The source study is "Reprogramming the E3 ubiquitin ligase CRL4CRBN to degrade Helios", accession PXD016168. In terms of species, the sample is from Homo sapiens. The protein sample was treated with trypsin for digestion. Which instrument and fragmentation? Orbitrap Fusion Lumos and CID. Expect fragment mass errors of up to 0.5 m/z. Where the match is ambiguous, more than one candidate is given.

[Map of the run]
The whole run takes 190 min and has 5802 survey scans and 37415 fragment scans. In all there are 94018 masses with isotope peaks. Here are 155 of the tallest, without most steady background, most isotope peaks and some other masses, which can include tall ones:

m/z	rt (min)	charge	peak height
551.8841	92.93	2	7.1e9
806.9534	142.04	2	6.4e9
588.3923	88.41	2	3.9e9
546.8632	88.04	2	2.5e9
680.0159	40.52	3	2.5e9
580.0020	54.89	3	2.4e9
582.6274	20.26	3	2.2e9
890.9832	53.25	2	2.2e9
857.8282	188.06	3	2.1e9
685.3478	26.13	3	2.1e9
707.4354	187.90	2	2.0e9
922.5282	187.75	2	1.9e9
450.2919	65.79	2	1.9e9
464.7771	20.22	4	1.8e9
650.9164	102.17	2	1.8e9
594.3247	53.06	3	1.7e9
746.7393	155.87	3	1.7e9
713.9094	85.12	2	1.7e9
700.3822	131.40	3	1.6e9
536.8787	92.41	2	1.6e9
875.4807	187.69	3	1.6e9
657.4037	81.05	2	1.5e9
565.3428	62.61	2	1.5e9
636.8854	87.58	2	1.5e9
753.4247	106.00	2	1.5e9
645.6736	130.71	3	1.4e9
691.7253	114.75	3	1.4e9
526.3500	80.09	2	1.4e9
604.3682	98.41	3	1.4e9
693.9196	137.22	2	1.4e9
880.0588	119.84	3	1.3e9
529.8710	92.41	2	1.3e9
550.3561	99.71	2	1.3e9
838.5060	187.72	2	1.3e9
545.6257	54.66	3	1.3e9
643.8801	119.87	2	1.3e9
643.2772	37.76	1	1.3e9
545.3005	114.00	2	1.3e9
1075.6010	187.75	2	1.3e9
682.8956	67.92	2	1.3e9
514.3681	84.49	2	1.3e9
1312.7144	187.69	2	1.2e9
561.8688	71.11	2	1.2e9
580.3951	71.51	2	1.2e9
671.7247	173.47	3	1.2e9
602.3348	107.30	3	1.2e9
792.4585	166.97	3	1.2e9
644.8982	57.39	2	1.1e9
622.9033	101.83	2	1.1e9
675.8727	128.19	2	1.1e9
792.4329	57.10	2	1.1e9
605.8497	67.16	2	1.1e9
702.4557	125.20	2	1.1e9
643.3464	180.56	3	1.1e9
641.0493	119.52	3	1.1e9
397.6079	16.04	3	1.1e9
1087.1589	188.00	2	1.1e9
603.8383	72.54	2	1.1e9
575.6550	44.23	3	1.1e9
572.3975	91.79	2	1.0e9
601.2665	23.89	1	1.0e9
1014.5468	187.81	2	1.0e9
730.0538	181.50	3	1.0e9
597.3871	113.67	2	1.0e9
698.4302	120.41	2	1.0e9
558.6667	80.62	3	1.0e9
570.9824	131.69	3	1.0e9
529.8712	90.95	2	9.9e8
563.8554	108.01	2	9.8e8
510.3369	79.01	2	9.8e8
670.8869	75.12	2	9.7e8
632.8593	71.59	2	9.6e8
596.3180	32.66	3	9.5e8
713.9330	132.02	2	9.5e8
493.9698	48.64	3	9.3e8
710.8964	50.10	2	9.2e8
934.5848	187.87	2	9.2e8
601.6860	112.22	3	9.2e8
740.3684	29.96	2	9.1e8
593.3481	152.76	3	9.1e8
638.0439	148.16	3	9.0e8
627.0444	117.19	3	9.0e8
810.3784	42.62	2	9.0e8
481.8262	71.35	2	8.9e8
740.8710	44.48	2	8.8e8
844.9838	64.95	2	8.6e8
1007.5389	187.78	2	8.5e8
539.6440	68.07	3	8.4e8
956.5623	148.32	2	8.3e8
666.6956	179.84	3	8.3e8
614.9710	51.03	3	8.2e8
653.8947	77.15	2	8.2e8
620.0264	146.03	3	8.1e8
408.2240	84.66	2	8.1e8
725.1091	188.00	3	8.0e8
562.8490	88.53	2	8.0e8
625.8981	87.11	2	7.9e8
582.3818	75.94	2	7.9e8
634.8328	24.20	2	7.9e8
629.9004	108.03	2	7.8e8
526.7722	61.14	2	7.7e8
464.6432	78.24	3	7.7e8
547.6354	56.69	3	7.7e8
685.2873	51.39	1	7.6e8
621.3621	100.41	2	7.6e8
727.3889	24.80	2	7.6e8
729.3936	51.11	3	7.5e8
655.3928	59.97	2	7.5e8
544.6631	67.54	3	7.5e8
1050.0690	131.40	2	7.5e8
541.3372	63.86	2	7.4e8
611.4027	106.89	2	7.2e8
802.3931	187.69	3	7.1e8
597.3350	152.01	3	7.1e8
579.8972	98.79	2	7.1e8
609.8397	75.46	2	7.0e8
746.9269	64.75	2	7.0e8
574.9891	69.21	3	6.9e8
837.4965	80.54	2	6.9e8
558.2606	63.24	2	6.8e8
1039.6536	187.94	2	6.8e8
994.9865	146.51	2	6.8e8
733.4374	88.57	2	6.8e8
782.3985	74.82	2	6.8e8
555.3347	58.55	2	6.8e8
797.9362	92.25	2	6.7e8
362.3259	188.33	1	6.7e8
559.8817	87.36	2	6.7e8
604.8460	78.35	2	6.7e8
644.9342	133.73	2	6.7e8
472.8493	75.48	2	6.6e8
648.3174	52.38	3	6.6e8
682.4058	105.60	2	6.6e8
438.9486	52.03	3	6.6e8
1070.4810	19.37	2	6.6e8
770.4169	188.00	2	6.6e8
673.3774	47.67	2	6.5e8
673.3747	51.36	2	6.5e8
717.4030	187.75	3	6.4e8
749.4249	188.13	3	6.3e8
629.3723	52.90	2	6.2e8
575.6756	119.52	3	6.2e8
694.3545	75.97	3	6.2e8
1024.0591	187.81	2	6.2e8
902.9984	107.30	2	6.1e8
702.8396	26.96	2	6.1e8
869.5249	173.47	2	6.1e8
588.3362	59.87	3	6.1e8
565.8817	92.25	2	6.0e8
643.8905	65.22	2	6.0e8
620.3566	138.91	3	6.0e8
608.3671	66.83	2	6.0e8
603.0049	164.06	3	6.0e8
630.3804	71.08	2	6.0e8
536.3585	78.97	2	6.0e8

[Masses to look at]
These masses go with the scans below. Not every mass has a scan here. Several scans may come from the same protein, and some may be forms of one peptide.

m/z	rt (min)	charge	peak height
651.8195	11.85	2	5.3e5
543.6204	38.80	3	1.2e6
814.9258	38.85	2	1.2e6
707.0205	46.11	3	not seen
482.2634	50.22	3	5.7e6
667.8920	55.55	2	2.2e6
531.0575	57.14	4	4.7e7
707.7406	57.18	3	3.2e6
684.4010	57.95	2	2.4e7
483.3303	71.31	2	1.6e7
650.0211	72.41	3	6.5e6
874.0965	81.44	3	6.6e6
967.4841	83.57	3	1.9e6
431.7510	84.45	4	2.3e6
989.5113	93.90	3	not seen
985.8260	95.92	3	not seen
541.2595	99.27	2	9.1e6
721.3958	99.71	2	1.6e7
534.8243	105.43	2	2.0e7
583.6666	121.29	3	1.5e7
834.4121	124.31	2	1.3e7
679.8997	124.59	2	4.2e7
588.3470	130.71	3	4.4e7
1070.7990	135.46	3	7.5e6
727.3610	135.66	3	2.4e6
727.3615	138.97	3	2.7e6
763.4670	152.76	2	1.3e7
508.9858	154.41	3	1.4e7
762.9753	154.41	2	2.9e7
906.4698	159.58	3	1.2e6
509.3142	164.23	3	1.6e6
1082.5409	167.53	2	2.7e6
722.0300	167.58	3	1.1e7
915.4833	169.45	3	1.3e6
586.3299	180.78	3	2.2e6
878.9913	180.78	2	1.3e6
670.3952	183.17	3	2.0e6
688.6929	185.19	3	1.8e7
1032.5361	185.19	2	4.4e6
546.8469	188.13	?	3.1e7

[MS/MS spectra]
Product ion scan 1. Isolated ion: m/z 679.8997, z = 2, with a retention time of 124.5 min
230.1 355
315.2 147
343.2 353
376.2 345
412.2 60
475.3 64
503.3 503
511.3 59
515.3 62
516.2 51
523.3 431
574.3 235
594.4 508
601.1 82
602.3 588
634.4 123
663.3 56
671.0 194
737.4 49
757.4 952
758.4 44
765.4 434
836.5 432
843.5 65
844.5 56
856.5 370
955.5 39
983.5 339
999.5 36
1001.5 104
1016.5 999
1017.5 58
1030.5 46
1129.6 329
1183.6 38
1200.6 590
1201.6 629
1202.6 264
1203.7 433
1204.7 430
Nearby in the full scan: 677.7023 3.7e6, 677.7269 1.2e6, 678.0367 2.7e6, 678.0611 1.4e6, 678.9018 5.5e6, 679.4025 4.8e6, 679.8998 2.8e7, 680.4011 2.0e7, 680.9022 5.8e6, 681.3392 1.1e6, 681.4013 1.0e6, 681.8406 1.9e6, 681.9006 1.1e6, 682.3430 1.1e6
Ion assignments: 376.2 y1, 523.3 y2, 594.4 y3, 757.4 y4, 856.5 y5, 1016.5 y6, 343.2 b1, 503.3 b2, 602.3 b3, 765.4 b4, 836.5 b5, 983.5 b6, 999.5 y6-NH3, 315.2 a1, 475.3 a2, 574.3 a3, 737.4 a4, 955.5 a6, 671.0 prec-H2O++, 758.4 y4 isotope, 1017.5 y6 isotope
Peptide matches: {"[TMT6plex]-LC[Carbamidomethyl]VYAFK[TMT6plex]": "99%"}
From: Serine protease FAM111A (FAM111A, Q96PZ2)

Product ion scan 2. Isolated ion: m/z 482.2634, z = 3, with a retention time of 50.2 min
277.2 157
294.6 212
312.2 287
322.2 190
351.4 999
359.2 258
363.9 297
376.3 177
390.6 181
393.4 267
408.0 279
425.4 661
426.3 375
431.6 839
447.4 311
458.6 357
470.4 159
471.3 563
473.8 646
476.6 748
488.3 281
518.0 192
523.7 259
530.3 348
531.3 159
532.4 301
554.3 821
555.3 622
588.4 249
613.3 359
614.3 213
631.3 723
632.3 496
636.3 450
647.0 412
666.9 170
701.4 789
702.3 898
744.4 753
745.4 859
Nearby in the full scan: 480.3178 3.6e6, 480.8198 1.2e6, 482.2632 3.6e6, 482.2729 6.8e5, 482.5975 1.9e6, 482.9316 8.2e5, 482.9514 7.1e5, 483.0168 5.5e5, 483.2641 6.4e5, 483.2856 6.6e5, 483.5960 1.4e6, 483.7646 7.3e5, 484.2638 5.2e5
Ion assignments: 312.2 y2, 425.4 y3, 554.3 y4, 701.4 y5, 351.4 y5++, 408.0 y6++, 458.6 y7++, 530.3 b3, 631.3 b4, 744.4 b5, 636.3 b9++, 613.3 b4-H2O, 363.9 b5-H2O++, 531.3 b3 isotope
Peptide matches: {"[TMT6plex]-NGETLFELHR": "99%"}
From: Serine protease FAM111A (FAM111A, Q96PZ2)

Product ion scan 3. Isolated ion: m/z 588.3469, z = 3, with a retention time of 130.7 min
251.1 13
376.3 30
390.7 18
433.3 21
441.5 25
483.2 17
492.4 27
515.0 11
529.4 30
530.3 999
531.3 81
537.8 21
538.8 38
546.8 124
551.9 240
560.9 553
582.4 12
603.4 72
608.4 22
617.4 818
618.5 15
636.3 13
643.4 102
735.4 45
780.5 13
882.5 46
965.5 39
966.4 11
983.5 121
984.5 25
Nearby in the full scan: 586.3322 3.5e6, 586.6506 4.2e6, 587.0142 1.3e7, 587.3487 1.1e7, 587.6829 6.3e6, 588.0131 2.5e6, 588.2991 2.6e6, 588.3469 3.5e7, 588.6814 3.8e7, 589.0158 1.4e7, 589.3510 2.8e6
Ion assignments: 376.3 y1, 433.3 y2, 530.3 y3, 643.4 y4, 780.5 y5, 636.3 b4, 735.4 b5, 882.5 b6, 983.5 b7, 492.4 b7++, 560.9 b8++, 617.4 b9++, 965.5 b7-H2O, 551.9 b8-H2O++, 531.3 y3 isotope, 966.4 b7-H2O isotope, 984.5 b7 isotope
Peptide matches: {"[TMT6plex]-STFAVFTHLPGK[TMT6plex]": "99%"}
From: Exocyst complex component 6B (EXOC6B, Q9Y2D4)

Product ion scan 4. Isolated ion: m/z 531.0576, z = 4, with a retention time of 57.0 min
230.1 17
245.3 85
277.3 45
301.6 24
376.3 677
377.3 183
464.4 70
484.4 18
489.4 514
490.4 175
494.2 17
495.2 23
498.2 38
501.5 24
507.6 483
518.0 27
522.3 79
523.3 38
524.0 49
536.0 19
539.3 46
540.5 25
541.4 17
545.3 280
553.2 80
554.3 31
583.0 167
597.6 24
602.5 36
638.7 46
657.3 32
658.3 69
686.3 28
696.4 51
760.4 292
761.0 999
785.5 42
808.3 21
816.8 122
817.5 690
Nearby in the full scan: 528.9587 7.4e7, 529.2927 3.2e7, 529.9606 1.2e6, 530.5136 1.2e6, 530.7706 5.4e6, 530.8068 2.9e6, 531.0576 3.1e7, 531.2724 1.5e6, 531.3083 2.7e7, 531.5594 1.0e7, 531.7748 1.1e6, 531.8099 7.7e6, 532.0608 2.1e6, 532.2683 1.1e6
Ion assignments: 376.3 y1, 489.4 y2, 245.3 y2++, 602.5 y3, 553.2 b3, 277.3 b3++, 760.4 b12++, 507.6 b12+++, 816.8 b13++, 583.0 b14+++, 545.3 b8++ or b13+++, 377.3 y1 isotope, 490.4 y2 isotope, 554.3 b3 isotope
Peptide matches: {"[TMT6plex]-AHDPSVRPSVDEILK[TMT6plex]": "99%"}
From: Mixed lineage kinase domain-like protein (MLKL, Q8NB16)

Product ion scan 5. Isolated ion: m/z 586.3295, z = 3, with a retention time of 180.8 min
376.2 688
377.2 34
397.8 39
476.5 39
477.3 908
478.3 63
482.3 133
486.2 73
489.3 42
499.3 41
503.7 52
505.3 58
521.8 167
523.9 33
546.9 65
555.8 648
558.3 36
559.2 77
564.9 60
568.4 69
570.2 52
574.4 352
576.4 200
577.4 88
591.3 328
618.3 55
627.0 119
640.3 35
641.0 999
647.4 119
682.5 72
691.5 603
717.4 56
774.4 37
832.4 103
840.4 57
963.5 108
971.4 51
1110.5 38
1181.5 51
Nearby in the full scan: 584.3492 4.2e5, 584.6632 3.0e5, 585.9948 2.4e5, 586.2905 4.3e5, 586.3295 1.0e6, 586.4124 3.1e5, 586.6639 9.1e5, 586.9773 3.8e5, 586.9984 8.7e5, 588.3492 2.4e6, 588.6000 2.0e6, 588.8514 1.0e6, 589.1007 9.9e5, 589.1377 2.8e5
Ion assignments: 376.2 y1, 477.3 y2, 576.4 y3, 647.4 y4, 397.8 y5++, 570.2 b3, 717.4 b4, 832.4 b5, 963.5 b6, 482.3 b6++, 1110.5 b7, 555.8 b7++, 1181.5 b8, 591.3 b8++, 641.0 b9++, 691.5 b10++, 558.3 y3-H2O, 546.9 b7-H2O++, 682.5 b10-H2O++, 377.2 y1 isotope, 478.3 y2 isotope, 577.4 y3 isotope
Peptide matches: {"[TMT6plex]-LNIFDMM[Oxidation]AVTK[TMT6plex]": "99%"}
From: Small ribosomal subunit protein mS31 (MRPS31, Q92665)

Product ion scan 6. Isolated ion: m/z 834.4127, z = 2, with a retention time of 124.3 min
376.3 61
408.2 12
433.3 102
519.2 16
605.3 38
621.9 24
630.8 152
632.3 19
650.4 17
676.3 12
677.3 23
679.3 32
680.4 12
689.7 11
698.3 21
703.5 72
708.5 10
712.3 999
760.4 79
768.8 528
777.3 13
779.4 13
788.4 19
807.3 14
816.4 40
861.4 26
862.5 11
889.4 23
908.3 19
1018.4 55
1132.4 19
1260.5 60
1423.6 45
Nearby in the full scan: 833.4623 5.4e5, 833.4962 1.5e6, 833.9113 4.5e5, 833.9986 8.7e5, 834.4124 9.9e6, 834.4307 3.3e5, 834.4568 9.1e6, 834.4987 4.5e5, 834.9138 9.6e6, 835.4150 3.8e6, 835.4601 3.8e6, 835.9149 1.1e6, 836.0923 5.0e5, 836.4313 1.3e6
Ion assignments: 408.2 y3, 760.4 b4, 889.4 b5, 1423.6 b9, 861.4 a5, 630.8 y10-H2O++ or b8++
Peptide matches: {"[TMT6plex]-C[Carbamidomethyl]ELQEENQYLI": "90%"}
From: DNA ligase 4 (LIG4, P49917)

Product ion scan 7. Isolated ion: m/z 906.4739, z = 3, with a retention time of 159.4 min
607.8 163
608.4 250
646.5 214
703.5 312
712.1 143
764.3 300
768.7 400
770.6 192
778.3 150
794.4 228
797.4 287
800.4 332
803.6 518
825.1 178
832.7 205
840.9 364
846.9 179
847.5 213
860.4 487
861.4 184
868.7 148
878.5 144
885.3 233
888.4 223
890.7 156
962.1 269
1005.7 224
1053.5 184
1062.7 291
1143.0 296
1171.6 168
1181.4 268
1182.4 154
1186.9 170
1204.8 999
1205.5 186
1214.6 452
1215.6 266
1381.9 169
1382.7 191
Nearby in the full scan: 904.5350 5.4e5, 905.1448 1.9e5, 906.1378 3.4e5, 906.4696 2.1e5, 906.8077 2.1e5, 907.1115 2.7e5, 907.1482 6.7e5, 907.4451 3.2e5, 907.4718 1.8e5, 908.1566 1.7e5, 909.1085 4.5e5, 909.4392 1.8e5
Ion assignments: 794.4 y5, 1053.5 y7, 1181.4 y9, 846.9 y14++, 1186.9 y20++, 712.1 b11++, 768.7 b12++, 832.7 b14++, 962.1 b16++, 1005.7 b17++, 1062.7 b18++, 1143.0 b19++, 878.5 b6-H2O, 646.5 b10-H2O++, 1182.4 y9 isotope
Peptide matches: {"[TMT6plex]-DPHVAM[Oxidation]QALTLLGAC[Carbamidomethyl]VSNC[Carbamidomethyl]GK[TMT6plex] at M+1": "65%"}
From: Signal transducing adapter molecule 1 (STAM, Q92783), if the peptide is right

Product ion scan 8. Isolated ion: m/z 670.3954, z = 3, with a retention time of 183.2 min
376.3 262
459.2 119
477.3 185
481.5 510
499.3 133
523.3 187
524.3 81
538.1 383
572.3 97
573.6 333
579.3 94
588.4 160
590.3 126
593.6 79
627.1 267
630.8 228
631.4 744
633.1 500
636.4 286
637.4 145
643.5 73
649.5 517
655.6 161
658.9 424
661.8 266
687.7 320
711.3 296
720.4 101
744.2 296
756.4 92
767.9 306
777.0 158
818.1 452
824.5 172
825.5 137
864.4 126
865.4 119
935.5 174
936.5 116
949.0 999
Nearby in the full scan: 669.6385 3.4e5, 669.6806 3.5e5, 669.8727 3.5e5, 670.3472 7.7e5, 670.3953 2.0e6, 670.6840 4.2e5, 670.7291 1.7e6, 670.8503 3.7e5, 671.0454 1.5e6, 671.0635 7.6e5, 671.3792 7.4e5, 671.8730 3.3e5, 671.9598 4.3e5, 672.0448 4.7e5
Ion assignments: 376.3 y1, 523.3 y2, 636.4 y3, 864.4 y5, 935.5 y6, 593.6 y8++, 658.9 y9++, 499.3 b3, 824.5 b6, 481.5 b7++, 538.1 b8++, 573.6 b9++, 630.8 b10++, 687.7 b11++, 744.2 b12++, 524.3 y2 isotope, 637.4 y3 isotope, 936.5 y6 isotope
Peptide matches: {"[TMT6plex]-GLVPPMHLADILM[Oxidation]K[TMT6plex]": "99%"}
From: Protein RRP5 homolog (PDCD11, Q14690)

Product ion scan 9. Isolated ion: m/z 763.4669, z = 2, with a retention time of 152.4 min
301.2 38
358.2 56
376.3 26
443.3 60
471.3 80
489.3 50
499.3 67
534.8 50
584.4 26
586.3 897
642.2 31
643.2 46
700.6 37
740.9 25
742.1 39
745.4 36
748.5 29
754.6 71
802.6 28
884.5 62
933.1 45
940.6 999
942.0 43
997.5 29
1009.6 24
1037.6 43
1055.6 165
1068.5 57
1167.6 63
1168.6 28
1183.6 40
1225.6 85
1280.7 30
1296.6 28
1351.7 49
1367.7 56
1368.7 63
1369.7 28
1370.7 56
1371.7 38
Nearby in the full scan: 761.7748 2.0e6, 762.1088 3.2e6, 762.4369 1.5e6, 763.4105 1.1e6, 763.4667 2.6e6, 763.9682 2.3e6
Ion assignments: 940.6 y9, 1055.6 y10, 1225.6 y12, 301.2 b1, 358.2 b2, 471.3 b3, 586.3 b4, 643.2 b5, 884.5 b7, 997.5 b8, 1068.5 b9, 1167.6 b10, 1280.7 b11, 1351.7 b12, 1037.6 y10-H2O, 443.3 a3, 754.6 prec-H2O++, 1168.6 b10 isotope
Peptide matches: {"[TMT6plex]-AGLN[Deamidated]GLQLAVLAR": "99%"}
From: ATPase WRNIP1 (WRNIP1, Q96S55)

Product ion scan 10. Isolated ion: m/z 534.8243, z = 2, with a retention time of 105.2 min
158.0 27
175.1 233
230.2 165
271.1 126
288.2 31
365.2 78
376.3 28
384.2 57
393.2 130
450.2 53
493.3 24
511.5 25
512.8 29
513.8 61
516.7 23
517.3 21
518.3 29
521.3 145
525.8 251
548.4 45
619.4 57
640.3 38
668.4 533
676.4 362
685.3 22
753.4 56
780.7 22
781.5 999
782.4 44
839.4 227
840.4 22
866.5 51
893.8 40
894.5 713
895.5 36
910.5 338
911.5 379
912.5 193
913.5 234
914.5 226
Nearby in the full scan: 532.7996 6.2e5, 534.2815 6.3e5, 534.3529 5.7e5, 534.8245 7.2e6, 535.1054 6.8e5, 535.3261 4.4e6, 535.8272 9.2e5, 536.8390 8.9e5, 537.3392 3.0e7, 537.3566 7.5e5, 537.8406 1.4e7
Ion assignments: 175.1 y1, 288.2 y2, 548.4 y4, 619.4 y5, 676.4 y6, 393.2 b1, 450.2 b2, 521.3 b3, 668.4 b4, 781.5 b5, 894.5 b6, 271.1 y2-NH3, 384.2 y3-NH3, 365.2 a1, 493.3 a3, 640.3 a4, 753.4 a5, 866.5 a6, 525.8 prec-H2O++, 782.4 b5 isotope, 895.5 b6 isotope
Peptide matches: {"[TMT6plex]-YGAFLLR": "99%"}
From: Protein RRP5 homolog (PDCD11, Q14690)

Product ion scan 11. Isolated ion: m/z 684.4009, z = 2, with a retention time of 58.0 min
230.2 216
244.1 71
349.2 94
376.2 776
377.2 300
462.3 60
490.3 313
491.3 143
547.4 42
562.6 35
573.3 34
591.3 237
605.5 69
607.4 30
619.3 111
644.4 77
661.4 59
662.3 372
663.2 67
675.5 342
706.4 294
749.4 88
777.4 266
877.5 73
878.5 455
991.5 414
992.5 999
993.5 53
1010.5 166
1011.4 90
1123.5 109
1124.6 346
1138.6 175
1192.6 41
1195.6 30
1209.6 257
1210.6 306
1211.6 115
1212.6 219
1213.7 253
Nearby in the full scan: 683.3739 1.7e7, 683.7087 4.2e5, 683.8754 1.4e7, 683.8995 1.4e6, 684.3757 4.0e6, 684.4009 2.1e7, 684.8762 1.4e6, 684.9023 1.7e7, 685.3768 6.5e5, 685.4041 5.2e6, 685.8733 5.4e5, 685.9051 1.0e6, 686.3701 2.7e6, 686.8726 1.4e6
Ion assignments: 376.2 y1, 491.3 y2, 619.3 y3, 706.4 y4, 777.4 y5, 878.5 y6, 991.5 y7, 490.3 b2, 591.3 b3, 662.3 b4, 749.4 b5, 877.5 b6, 992.5 b7, 573.3 b3-H2O, 644.4 b4-H2O, 349.2 a1, 462.3 a2, 675.5 prec-H2O++, 663.2 b4 isotope, 993.5 b7 isotope
Peptide matches: {"[TMT6plex]-FLTASQDK[TMT6plex]": "99%"}
From: Mixed lineage kinase domain-like protein (MLKL, Q8NB16)

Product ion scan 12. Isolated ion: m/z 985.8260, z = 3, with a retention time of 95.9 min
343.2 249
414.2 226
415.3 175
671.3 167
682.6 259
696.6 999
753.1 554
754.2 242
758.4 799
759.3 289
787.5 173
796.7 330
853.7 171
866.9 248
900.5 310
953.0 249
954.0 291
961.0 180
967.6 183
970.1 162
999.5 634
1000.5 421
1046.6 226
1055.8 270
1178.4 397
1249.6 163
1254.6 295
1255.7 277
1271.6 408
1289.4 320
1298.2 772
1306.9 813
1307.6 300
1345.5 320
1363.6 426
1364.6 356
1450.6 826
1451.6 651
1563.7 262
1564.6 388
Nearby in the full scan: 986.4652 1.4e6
Ion assignments: 414.2 y4, 671.3 y6, 1363.6 y12, 682.6 y12++, 1450.6 y13, 1563.7 y14, 900.5 b5, 999.5 b6, 1254.6 b9, 696.6 b10++, 753.1 b11++, 796.7 b12++, 1178.4 b19++, 1271.6 b20++, 787.5 b12-H2O++, 343.2 y3 or b1, 866.9 b14-NH3++ or b14-H2O++, 1306.9 y23++ or b21++, 1000.5 b6 isotope, 1255.7 b9 isotope, 1364.6 y12 isotope, 1451.6 y13 isotope
Peptide matches: {"[TMT6plex]-LHQEYVPSAHLSGTC[Carbamidomethyl]TC[Carbamidomethyl]LAWAPAR at M+1": "90%"}
From: WD repeat-containing protein 43 (WDR43, Q15061)

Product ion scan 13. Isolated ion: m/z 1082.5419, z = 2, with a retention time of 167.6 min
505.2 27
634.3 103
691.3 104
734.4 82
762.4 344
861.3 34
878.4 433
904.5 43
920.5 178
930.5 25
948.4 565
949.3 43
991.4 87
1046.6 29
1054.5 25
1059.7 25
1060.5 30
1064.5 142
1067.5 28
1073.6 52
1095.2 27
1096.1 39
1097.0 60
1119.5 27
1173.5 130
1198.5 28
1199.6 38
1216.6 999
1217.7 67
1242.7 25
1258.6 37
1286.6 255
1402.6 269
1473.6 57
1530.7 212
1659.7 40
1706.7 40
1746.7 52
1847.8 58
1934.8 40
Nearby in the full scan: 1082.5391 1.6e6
Ion assignments: 878.4 y8, 991.4 y9, 1119.5 y10, 1216.6 y11, 1402.6 y12, 1473.6 y13, 1530.7 y14, 1659.7 y15, 1746.7 y16, 1847.8 y17, 505.2 b3, 634.3 b4, 691.3 b5, 762.4 b6, 948.4 b7, 1173.5 b9, 1286.6 b10, 861.3 y8-NH3, 1198.5 y11-H2O, 1199.6 y11-NH3, 930.5 b7-H2O, 734.4 a6, 920.5 a7, 1258.6 a10, 1073.6 prec-H2O++, 949.3 b7 isotope, 1217.7 y11 isotope
Peptide matches: {"[TMT6plex]-STSEGAWPQLPSGLSMMR": "99%"}
From: Gasdermin-D (GSDMD, P57764)

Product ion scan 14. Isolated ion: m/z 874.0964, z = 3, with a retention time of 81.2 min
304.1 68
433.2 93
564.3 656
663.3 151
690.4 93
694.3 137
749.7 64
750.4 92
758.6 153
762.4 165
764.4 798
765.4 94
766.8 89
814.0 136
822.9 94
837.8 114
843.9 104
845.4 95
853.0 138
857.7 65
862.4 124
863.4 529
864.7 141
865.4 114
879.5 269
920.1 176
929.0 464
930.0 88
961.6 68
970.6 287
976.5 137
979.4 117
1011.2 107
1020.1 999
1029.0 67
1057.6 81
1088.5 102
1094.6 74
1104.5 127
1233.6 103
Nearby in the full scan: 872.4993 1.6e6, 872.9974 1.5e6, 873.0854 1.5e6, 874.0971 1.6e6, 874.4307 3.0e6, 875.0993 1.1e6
Ion assignments: 304.1 y2, 433.2 y3, 564.3 y4, 663.3 y5, 764.4 y6, 976.5 y8, 1104.5 y9, 1233.6 y10, 766.8 y13++, 762.4 b5, 1088.5 b8, 694.3 b11++, 822.9 b13++, 929.0 b15++, 979.4 b16++, 1094.6 b18++, 749.7 b12-H2O++, 814.0 b13-H2O++, 920.1 b15-H2O++, 970.6 b16-H2O++, 1020.1 b17-H2O++, 845.4 b6-H2O or y7-H2O, 863.4 y7 or b6, 879.5 y15++ or b14++, 765.4 y6 isotope
Peptide matches: {"[TMT6plex]-TSETNTPQGNQEQLVTVMEER": "99%"}
From: Ninein (NIN, Q8N4C6)

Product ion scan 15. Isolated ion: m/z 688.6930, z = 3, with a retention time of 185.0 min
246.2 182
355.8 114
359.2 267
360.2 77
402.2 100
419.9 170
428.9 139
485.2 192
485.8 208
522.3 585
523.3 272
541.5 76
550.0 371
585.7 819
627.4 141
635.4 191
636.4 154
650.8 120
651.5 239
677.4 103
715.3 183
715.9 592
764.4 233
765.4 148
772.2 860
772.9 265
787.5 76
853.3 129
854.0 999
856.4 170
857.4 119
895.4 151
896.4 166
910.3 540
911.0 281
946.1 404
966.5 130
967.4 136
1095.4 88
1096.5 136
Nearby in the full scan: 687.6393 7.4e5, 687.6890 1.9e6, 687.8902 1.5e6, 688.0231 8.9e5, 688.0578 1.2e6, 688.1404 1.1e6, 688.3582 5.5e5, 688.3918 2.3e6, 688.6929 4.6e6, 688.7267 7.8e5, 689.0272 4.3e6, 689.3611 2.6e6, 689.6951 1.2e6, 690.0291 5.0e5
Ion assignments: 246.2 y2, 359.2 y3, 522.3 y4, 635.4 y5, 764.4 y6, 895.4 y7, 966.5 y8, 1095.4 y9, 402.2 b2, 627.4 b4, 856.4 b6, 485.2 b7++, 550.0 b8++, 585.7 b9++, 650.8 b10++, 715.3 b11++, 772.2 b12++, 853.3 b13++, 910.3 b14++, 360.2 y3 isotope, 523.3 y4 isotope, 765.4 y6 isotope, 857.4 b6 isotope
Peptide matches: {"[TMT6plex]-GDPQTQLEAMELYLAR": "99%"}
From: Folylpolyglutamate synthase, mitochondrial (FPGS, Q05932)

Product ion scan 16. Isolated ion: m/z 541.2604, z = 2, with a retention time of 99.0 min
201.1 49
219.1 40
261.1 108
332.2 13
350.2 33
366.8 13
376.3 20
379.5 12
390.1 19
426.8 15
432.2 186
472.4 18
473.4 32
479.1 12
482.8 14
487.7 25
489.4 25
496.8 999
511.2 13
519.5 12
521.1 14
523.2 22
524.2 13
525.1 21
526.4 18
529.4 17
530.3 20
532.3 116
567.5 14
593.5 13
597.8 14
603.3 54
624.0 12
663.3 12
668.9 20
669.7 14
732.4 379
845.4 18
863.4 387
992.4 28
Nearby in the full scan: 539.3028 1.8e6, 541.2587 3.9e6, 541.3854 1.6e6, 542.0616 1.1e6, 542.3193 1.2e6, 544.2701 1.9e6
Ion assignments: 219.1 y2, 350.2 y3, 603.3 b3, 732.4 b4, 863.4 b5, 992.4 b6, 201.1 y2-H2O, 532.3 prec-H2O++
Peptide matches: {"[TMT6plex]-LEMEMEA": "99%"}
From: Non-POU domain-containing octamer-binding protein (NONO, Q15233)

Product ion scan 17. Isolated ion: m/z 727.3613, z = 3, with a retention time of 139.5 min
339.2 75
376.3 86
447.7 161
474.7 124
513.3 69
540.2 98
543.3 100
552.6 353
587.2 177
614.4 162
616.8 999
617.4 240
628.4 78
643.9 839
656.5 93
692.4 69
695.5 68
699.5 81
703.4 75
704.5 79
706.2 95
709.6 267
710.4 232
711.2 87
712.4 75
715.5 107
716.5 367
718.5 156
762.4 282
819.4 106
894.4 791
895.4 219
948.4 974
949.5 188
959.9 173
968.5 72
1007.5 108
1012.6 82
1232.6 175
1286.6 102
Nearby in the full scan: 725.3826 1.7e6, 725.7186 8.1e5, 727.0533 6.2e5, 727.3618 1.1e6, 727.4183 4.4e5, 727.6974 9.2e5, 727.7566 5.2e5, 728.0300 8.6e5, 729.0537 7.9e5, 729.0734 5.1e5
Ion assignments: 540.2 y4, 894.4 y8, 447.7 y8++, 1007.5 y9, 1232.6 y11, 616.8 y11++, 709.6 y12++, 762.4 b6, 948.4 b7, 474.7 b7++, 587.2 b9++, 1286.6 b10, 643.9 b10++, 895.4 y8 isotope, 949.5 b7 isotope
Peptide matches: {"[TMT6plex]-STSEGAWPQLPSGLSM[Oxidation]MR": "50%", "[TMT6plex]-STSEGAWPQLPSGLSMM[Oxidation]R": "40%"}
Same sequence; the site is what is uncertain.
From: Gasdermin-D (GSDMD, P57764)

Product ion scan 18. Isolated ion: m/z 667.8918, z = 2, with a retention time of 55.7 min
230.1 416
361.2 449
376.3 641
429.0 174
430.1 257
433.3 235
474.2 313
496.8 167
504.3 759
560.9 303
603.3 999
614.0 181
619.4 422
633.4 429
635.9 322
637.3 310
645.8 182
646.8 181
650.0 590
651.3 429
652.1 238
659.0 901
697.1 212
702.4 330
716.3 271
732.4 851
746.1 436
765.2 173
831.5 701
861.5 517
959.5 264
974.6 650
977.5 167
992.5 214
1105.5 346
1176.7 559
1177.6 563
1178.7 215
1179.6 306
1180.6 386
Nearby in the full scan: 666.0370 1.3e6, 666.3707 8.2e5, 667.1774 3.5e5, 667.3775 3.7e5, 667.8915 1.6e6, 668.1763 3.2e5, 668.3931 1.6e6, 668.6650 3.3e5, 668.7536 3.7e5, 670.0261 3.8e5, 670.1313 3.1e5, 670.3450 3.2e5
Ion assignments: 376.3 y1, 504.3 y2, 633.4 y3, 732.4 y4, 861.5 y5, 974.6 y6, 361.2 b1, 474.2 b2, 603.3 b3, 702.4 b4, 831.5 b5, 959.5 b6, 659.0 prec-H2O++
Peptide matches: {"[TMT6plex]-MIEVEQK[TMT6plex]": "95%"}
From: Ninein (NIN, Q8N4C6)

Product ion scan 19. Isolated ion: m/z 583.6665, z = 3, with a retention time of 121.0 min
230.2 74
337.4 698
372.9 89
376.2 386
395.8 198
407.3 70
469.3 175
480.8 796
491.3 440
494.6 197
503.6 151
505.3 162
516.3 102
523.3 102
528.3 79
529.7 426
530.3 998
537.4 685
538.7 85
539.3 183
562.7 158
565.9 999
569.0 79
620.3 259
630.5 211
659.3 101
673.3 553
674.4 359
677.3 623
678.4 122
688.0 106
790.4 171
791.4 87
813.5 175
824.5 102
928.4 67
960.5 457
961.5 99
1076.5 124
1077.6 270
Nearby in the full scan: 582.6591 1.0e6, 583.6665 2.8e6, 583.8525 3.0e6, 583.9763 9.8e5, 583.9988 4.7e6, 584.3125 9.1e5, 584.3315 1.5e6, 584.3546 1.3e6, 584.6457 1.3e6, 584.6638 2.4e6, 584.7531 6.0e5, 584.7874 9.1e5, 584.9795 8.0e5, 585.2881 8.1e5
Ion assignments: -
Peptide matches: no confident match

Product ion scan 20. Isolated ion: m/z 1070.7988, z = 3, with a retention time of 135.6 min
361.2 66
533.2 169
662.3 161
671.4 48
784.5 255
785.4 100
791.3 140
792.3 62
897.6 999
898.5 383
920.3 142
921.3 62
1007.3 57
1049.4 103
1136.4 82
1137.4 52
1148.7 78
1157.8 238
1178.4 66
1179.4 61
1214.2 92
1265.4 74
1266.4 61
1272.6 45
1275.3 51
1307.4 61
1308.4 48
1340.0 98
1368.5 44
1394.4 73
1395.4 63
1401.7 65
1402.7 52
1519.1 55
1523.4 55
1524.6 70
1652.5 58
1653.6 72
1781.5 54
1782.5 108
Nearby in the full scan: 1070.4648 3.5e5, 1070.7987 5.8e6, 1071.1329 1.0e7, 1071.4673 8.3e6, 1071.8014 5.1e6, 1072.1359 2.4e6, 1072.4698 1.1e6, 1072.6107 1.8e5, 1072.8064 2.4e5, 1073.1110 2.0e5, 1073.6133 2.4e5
Ion assignments: 361.2 y3, 533.2 y5, 662.3 y6, 791.3 y7, 920.3 y8, 1049.4 y9, 1178.4 y10, 1307.4 y11, 1157.8 y19++, 1214.2 y20++, 671.4 b5, 784.5 b6, 897.6 b7, 1272.6 b10, 1401.7 b11, 1275.3 b20++, 1340.0 b21++, 1519.1 b25++, 785.4 b6 isotope, 792.3 y7 isotope, 898.5 b7 isotope, 921.3 y8 isotope, 1179.4 y10 isotope, 1308.4 y11 isotope, 1402.7 b11 isotope
Peptide matches: {"[TMT6plex]-PSGLSLLPDYEDEEEEEEEEEGDGER": "99%"}
From: Zinc finger protein 830 (ZNF830, Q96NB3)

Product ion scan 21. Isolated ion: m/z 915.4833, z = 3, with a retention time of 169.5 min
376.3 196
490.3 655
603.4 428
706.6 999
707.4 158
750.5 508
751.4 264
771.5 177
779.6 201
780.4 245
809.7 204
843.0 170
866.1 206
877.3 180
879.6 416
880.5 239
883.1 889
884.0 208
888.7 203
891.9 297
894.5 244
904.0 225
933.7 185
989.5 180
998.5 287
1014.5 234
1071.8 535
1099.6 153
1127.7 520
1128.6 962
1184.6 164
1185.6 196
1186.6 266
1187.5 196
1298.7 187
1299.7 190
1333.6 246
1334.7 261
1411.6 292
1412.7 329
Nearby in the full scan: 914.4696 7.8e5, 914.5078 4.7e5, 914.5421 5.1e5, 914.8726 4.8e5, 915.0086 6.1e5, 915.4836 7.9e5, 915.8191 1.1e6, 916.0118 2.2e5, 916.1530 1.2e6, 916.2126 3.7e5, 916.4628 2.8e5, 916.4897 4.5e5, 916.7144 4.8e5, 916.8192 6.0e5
Ion assignments: 376.3 y1, 490.3 y2, 603.4 y3, 750.5 y4, 879.6 y5, 1099.6 y7, 1186.6 y8, 1333.6 y9, 809.7 y12++, 866.1 y13++, 771.5 b6, 1014.5 b8, 1127.7 b9, 1184.6 b10, 1298.7 b11, 1411.6 b12, 706.6 b12++, 933.7 b16++, 1071.8 b18++, 1185.6 b20++, 843.0 b15-H2O++, 751.4 y4 isotope, 880.5 y5 isotope, 1187.5 y8 isotope, 1299.7 b11 isotope
Peptide matches: {"[TMT6plex]-VQLGGSDQLGNIM[Oxidation]SGYEFINK[TMT6plex]": "99%"}
From: Tyrosine--tRNA ligase, mitochondrial (YARS2, Q9Y2Z4)

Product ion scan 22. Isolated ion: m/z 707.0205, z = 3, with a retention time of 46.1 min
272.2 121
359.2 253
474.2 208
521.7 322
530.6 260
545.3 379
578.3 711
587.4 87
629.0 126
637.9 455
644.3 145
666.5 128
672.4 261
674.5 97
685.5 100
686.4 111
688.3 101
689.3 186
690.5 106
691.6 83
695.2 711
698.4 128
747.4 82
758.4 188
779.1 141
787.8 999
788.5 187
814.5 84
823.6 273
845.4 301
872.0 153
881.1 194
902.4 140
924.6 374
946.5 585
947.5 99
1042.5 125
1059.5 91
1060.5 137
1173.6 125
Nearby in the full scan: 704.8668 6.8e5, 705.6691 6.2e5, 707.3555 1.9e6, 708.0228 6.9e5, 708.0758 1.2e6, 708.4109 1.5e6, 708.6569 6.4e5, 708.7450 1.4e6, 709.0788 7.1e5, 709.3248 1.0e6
Ion assignments: 272.2 y2, 359.2 y3, 474.2 y4, 545.3 y5, 644.3 y6, 758.4 y7, 845.4 y8, 946.5 y9, 1059.5 y10, 666.5 y13++, 689.3 b5, 902.4 b7, 1060.5 b9, 1173.6 b10, 587.4 b10++, 637.9 b11++, 787.8 b14++, 823.6 b15++, 881.1 b16++, 924.6 b17++, 578.3 b10-H2O++, 629.0 b11-H2O++, 779.1 b14-H2O++, 814.5 b15-H2O++, 872.0 b16-H2O++, 530.6 y10++ or b9++, 672.4 b12-H2O++ or b5-NH3, 1042.5 b9-H2O or y10-NH3, 947.5 y9 isotope
Peptide matches: {"[TMT6plex]-GTEN[Deamidated]GVNGTLTSNVADSPR": "85%"}
From: Translocating chain-associated membrane protein 1 (TRAM1, Q15629)

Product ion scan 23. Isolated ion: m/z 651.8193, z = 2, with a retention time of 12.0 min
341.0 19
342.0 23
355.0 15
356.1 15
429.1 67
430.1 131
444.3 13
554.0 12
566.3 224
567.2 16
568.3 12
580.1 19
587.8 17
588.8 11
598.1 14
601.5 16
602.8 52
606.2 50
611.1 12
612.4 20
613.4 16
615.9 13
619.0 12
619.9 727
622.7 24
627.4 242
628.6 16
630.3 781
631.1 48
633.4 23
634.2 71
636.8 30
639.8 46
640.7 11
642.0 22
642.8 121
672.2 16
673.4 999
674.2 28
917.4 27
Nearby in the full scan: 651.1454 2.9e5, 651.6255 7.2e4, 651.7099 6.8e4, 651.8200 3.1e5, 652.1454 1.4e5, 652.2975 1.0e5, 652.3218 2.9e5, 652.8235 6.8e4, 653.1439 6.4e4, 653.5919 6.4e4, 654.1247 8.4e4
Ion assignments: 630.3 y5, 430.1 y7++, 673.4 b4, 917.4 b6, 642.8 prec-H2O++, 674.2 b4 isotope
Peptide matches: {"[TMT6plex]-DVNDPM[Oxidation]PNR": "85%"}
From: N-acetylgalactosaminyltransferase 7 (GALNT7, Q86SF2)

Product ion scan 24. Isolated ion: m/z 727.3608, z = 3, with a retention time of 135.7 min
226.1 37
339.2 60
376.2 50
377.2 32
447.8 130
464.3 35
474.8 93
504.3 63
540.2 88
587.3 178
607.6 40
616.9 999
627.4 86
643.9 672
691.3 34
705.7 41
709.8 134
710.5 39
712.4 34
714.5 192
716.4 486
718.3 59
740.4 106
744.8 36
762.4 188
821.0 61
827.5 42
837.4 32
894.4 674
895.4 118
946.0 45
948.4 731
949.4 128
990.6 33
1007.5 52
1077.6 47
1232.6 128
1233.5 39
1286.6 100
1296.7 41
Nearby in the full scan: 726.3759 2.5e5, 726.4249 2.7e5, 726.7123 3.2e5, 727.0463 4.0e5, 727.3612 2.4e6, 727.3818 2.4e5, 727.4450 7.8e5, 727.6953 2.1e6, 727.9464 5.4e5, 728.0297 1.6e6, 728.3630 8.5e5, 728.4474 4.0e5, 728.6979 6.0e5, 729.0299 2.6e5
Ion assignments: 540.2 y4, 894.4 y8, 447.8 y8++, 1007.5 y9, 504.3 y9++, 1232.6 y11, 616.9 y11++, 709.8 y12++, 691.3 b5, 762.4 b6, 948.4 b7, 474.8 b7++, 587.3 b9++, 1286.6 b10, 643.9 b10++, 821.0 b14++, 895.4 y8 isotope, 949.4 b7 isotope, 1233.5 y11 isotope
Peptide matches: {"[TMT6plex]-STSEGAWPQLPSGLSM[Oxidation]MR": "45%", "[TMT6plex]-STSEGAWPQLPSGLSMM[Oxidation]R": "45%"}
Same sequence; the site is what is uncertain.
From: Gasdermin-D (GSDMD, P57764)

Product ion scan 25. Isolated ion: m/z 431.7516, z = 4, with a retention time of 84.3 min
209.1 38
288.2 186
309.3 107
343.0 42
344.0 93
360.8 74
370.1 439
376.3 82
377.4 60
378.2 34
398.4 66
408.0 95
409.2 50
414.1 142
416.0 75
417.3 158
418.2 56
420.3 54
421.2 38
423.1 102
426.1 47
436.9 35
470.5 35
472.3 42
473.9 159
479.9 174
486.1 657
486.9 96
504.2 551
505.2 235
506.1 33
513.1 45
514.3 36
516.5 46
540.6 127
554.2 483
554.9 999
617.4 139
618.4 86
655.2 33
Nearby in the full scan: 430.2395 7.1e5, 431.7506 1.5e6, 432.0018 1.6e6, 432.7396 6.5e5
Ion assignments: 288.2 y2, 417.3 y3, 504.2 y4, 617.4 y5, 309.3 y5++, 486.1 b6++, 554.2 b7++, 370.1 b7+++, 479.9 b10+++, 418.2 y3 isotope, 505.2 y4 isotope
Peptide matches: {"[TMT6plex]-RWEGLVHISELR": "85%"}
From: ATP-dependent RNA helicase DHX8 (DHX8, Q14562)

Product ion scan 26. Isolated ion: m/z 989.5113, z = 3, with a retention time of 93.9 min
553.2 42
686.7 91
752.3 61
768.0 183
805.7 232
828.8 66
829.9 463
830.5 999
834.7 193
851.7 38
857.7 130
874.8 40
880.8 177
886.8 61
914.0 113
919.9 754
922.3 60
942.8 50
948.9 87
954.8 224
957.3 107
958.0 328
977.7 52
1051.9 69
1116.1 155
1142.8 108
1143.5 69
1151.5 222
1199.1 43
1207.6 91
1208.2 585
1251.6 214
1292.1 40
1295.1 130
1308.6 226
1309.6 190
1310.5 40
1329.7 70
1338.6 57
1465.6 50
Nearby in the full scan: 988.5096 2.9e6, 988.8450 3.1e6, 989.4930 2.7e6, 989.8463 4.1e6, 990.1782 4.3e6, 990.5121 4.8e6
Ion assignments: 553.2 y6, 1308.6 y14, 954.8 y20++, 829.9 b14++, 922.3 b16++, 958.0 b17++, 1051.9 b19++, 1151.5 b21++, 1207.6 b22++, 1251.6 b23++, 1295.1 b24++, 1338.6 b25++, 948.9 b17-H2O++ or b17-NH3++, 1309.6 y14 isotope
Peptide matches: {"[TMT6plex]-IEVQDTSGGTTALRPSASTQALSSSVSS": "90%"}
From: DNA damage-binding protein 1 (DDB1, Q16531)

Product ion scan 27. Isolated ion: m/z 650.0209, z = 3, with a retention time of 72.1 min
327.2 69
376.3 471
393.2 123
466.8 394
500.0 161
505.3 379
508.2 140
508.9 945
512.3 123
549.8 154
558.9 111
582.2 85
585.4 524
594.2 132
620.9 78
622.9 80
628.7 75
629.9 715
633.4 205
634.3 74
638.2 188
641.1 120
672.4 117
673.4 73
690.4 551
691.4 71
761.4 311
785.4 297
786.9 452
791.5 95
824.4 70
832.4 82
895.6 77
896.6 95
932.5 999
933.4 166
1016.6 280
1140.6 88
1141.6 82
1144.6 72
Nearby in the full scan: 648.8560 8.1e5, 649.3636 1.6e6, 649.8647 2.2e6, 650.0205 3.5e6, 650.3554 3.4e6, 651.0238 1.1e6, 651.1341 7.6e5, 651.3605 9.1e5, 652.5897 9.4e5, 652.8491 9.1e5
Ion assignments: 376.3 y1, 505.3 y2, 633.4 y3, 690.4 y4, 761.4 y5, 832.4 y6, 1016.6 y8, 508.9 y8++, 582.2 y9++, 672.4 b4, 785.4 b5, 393.2 b5++, 932.5 b6, 466.8 b6++, 558.9 b8++, 594.2 b9++, 629.9 b10++, 786.9 b13++, 549.8 b8-H2O++, 585.4 b9-H2O++, 620.9 b10-H2O++, 634.3 y3 isotope, 691.4 y4 isotope, 933.4 b6 isotope
Peptide matches: {"[TMT6plex]-ELEALM[Oxidation]PSAAGQEK[TMT6plex]": "99%"}
From: ATP-dependent RNA helicase DHX8 (DHX8, Q14562)

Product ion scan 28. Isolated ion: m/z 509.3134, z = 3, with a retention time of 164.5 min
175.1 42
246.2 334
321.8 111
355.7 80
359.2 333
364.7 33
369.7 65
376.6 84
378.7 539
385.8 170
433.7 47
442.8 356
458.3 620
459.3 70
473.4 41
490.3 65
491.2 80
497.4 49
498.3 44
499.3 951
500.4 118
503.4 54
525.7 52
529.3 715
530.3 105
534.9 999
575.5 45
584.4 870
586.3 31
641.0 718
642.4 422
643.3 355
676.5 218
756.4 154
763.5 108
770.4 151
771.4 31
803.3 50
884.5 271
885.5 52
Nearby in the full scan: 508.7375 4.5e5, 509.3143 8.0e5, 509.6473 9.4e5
Ion assignments: 175.1 y1, 246.2 y2, 359.2 y3, 458.3 y4, 529.3 y5, 642.4 y6, 321.8 y6++, 770.4 y7, 385.8 y7++, 586.3 b4, 756.4 b6, 378.7 b6++, 884.5 b7, 499.3 b8++, 534.9 b9++, 584.4 b10++, 641.0 b11++, 676.5 b12++, 369.7 b6-H2O++, 490.3 b8-H2O++, 525.7 b9-H2O++, 575.5 b10-H2O++, 442.8 b7++ or y8++, 503.4 prec-H2O+++, 459.3 y4 isotope, 530.3 y5 isotope, 771.4 y7 isotope, 885.5 b7 isotope
Peptide matches: {"[TMT6plex]-AGLN[Deamidated]GLQLAVLAR": "95%"}
From: ATPase WRNIP1 (WRNIP1, Q96S55)

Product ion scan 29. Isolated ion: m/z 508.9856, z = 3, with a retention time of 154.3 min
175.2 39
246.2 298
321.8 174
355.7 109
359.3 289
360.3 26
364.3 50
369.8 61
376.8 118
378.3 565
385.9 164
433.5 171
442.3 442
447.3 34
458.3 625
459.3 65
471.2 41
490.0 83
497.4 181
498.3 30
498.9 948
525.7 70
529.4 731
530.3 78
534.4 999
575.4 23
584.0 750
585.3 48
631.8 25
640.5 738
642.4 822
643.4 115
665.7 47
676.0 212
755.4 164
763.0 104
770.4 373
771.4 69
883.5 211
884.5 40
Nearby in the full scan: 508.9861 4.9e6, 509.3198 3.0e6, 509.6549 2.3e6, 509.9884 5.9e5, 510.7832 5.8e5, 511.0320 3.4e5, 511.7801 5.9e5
Against scan 28, the neutral mass is about 0.98 Da lighter. Recurring here: that scan's y1, y2, y3, y4, y5, y6++, y7 and y7++.
Ion assignments: 175.2 y1, 246.2 y2, 359.3 y3, 458.3 y4, 529.4 y5, 321.8 y6++, 770.4 y7, 385.9 y7++, 585.3 b4, 755.4 b6, 378.3 b6++, 498.9 b8++, 534.4 b9++, 584.0 b10++, 640.5 b11++, 676.0 b12++, 490.0 b8-H2O++, 433.5 b7-H2O++ or y8-H2O++, 442.3 y8++ or b7++, 642.4 b5 or y6, 883.5 b7 or y8, 360.3 y3 isotope, 459.3 y4 isotope, 530.3 y5 isotope, 771.4 y7 isotope
Peptide matches: {"[TMT6plex]-AGLNGLQLAVLAR": "99%"}
From: ATPase WRNIP1 (WRNIP1, Q96S55)

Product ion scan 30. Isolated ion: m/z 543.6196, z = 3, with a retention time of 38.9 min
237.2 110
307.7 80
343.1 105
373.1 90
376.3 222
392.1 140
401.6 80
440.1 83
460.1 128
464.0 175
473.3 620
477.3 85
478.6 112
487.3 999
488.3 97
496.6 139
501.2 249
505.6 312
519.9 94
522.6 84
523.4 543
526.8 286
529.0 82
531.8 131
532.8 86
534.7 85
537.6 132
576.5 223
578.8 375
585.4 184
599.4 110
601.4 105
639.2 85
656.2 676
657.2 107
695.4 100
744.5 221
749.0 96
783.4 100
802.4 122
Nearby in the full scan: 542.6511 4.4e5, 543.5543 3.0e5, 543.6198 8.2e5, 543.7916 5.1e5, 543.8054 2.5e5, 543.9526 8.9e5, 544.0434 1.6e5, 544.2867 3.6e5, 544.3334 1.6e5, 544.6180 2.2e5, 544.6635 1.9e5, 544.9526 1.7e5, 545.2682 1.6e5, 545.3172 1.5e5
Ion assignments: 376.3 y1, 473.3 y2, 237.2 y2++, 601.4 y3, 487.3 y6++, 585.4 y8++, 460.1 b4, 656.2 b6, 578.8 b10++, 505.6 b9-H2O++, 537.6 prec-H2O+++, 657.2 b6 isotope
Peptide matches: {"C[Carbamidomethyl]NGQPVPFQQPK[TMT6plex]": "85%"}
From: Lymphoid-specific helicase (HELLS, Q9NRZ9)

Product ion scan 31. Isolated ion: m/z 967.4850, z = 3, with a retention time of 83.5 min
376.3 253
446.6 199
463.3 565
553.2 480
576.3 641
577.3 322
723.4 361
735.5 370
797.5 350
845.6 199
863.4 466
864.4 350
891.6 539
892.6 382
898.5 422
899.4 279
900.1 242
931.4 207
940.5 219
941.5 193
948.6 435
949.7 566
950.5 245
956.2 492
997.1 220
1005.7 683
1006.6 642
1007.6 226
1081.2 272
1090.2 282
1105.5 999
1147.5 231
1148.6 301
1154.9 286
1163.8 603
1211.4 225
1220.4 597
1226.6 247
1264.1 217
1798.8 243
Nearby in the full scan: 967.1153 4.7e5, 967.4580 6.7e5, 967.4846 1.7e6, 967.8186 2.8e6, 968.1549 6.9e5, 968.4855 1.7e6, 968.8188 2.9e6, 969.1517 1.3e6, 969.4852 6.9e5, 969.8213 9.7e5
Ion assignments: 376.3 y1, 463.3 y2, 723.4 y4, 891.6 y6, 446.6 y6++, 948.6 y7, 863.4 b6, 1147.5 b9, 845.6 b14-H2O++, 576.3 y3 or b3, 1005.7 y8 or b18++, 892.6 y6 isotope
Peptide matches: {"[TMT6plex]-AM[Oxidation]QGTEVGQTDQTDSTGGPAFLSK[TMT6plex]": "90%"}
From: Transport and Golgi organization protein 1 homolog (MIA3, Q5JRA6)

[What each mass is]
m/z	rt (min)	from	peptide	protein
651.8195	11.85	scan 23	[TMT6plex]-DVNDPM[Oxidation]PNR	GALNT7
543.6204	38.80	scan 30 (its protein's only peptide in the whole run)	C[Carbamidomethyl]NGQPVPFQQPK[TMT6plex]	HELLS (rests on one peptide)
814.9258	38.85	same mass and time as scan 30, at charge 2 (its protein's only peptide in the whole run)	C[Carbamidomethyl]NGQPVPFQQPK[TMT6plex]	HELLS (rests on one peptide)
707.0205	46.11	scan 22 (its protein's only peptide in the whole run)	[TMT6plex]-GTEN[Deamidated]GVNGTLTSNVADSPR	TRAM1 (rests on one peptide)
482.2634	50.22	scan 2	[TMT6plex]-NGETLFELHR	FAM111A
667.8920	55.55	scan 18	[TMT6plex]-MIEVEQK[TMT6plex]	NIN
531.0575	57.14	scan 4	[TMT6plex]-AHDPSVRPSVDEILK[TMT6plex]	MLKL
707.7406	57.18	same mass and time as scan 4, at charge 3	[TMT6plex]-AHDPSVRPSVDEILK[TMT6plex]	MLKL
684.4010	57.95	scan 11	[TMT6plex]-FLTASQDK[TMT6plex]	MLKL
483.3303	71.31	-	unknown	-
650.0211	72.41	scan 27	[TMT6plex]-ELEALM[Oxidation]PSAAGQEK[TMT6plex]	DHX8
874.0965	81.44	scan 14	[TMT6plex]-TSETNTPQGNQEQLVTVMEER	NIN
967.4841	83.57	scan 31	[TMT6plex]-AM[Oxidation]QGTEVGQTDQTDSTGGPAFLSK[TMT6plex]	MIA3
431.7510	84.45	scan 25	[TMT6plex]-RWEGLVHISELR	DHX8
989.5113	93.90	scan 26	[TMT6plex]-IEVQDTSGGTTALRPSASTQALSSSVSS	DDB1
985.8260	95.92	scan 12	[TMT6plex]-LHQEYVPSAHLSGTC[Carbamidomethyl]TC[Carbamidomethyl]LAWAPAR at M+1	WDR43
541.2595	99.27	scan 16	[TMT6plex]-LEMEMEA	NONO
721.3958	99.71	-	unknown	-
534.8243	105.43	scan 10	[TMT6plex]-YGAFLLR	PDCD11
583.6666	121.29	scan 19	unknown	-
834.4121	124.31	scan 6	[TMT6plex]-C[Carbamidomethyl]ELQEENQYLI	LIG4
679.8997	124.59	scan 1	[TMT6plex]-LC[Carbamidomethyl]VYAFK[TMT6plex]	FAM111A
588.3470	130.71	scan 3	[TMT6plex]-STFAVFTHLPGK[TMT6plex]	EXOC6B
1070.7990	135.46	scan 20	[TMT6plex]-PSGLSLLPDYEDEEEEEEEEEGDGER	ZNF830
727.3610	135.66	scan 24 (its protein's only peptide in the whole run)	[TMT6plex]-STSEGAWPQLPSGLSM[Oxidation]MR (site uncertain)	GSDMD (rests on one peptide)
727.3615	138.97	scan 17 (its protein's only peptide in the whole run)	[TMT6plex]-STSEGAWPQLPSGLSM[Oxidation]MR (site uncertain)	GSDMD (rests on one peptide)
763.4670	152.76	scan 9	[TMT6plex]-AGLN[Deamidated]GLQLAVLAR	WRNIP1
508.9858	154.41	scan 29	[TMT6plex]-AGLNGLQLAVLAR	WRNIP1
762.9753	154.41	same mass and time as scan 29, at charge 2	[TMT6plex]-AGLNGLQLAVLAR	WRNIP1
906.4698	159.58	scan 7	[TMT6plex]-DPHVAM[Oxidation]QALTLLGAC[Carbamidomethyl]VSNC[Carbamidomethyl]GK[TMT6plex] at M+1 (uncertain)	STAM, if the peptide is right
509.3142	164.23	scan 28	[TMT6plex]-AGLN[Deamidated]GLQLAVLAR	WRNIP1
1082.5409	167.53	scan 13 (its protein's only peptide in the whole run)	[TMT6plex]-STSEGAWPQLPSGLSMMR	GSDMD (rests on one peptide)
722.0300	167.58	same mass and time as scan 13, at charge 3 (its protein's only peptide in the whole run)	[TMT6plex]-STSEGAWPQLPSGLSMMR	GSDMD (rests on one peptide)
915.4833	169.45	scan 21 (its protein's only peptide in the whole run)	[TMT6plex]-VQLGGSDQLGNIM[Oxidation]SGYEFINK[TMT6plex]	YARS2 (rests on one peptide)
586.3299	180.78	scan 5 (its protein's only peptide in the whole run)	[TMT6plex]-LNIFDMM[Oxidation]AVTK[TMT6plex]	MRPS31 (rests on one peptide)
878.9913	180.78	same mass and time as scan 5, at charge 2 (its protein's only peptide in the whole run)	[TMT6plex]-LNIFDMM[Oxidation]AVTK[TMT6plex]	MRPS31 (rests on one peptide)
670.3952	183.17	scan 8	[TMT6plex]-GLVPPMHLADILM[Oxidation]K[TMT6plex]	PDCD11
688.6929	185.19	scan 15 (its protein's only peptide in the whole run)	[TMT6plex]-GDPQTQLEAMELYLAR	FPGS (rests on one peptide)
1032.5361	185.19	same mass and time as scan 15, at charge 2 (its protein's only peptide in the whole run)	[TMT6plex]-GDPQTQLEAMELYLAR	FPGS (rests on one peptide)
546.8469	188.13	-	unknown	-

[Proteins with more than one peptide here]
- Scans 1 and 2: 2 peptides of Serine protease FAM111A (FAM111A, Q96PZ2). These scans cover residues 211-217 and 322-331 of its 611 residues.
- Scans 4 and 11: 2 peptides of Mixed lineage kinase domain-like protein (MLKL, Q8NB16). These scans cover residues 88-95 and 450-464 of its 471 residues.
- Scans 8 and 10: 2 peptides of Protein RRP5 homolog (PDCD11, Q14690). These scans cover residues 478-491 and 1731-1737 of its 1871 residues.
- Scans 14 and 18: 2 peptides of Ninein (NIN, Q8N4C6). These scans cover residues 2019-2046 of its 2090 residues.
- Scans 25 and 27: 2 peptides of ATP-dependent RNA helicase DHX8 (DHX8, Q14562). These scans cover residues 148-161 and 290-301 of its 1220 residues.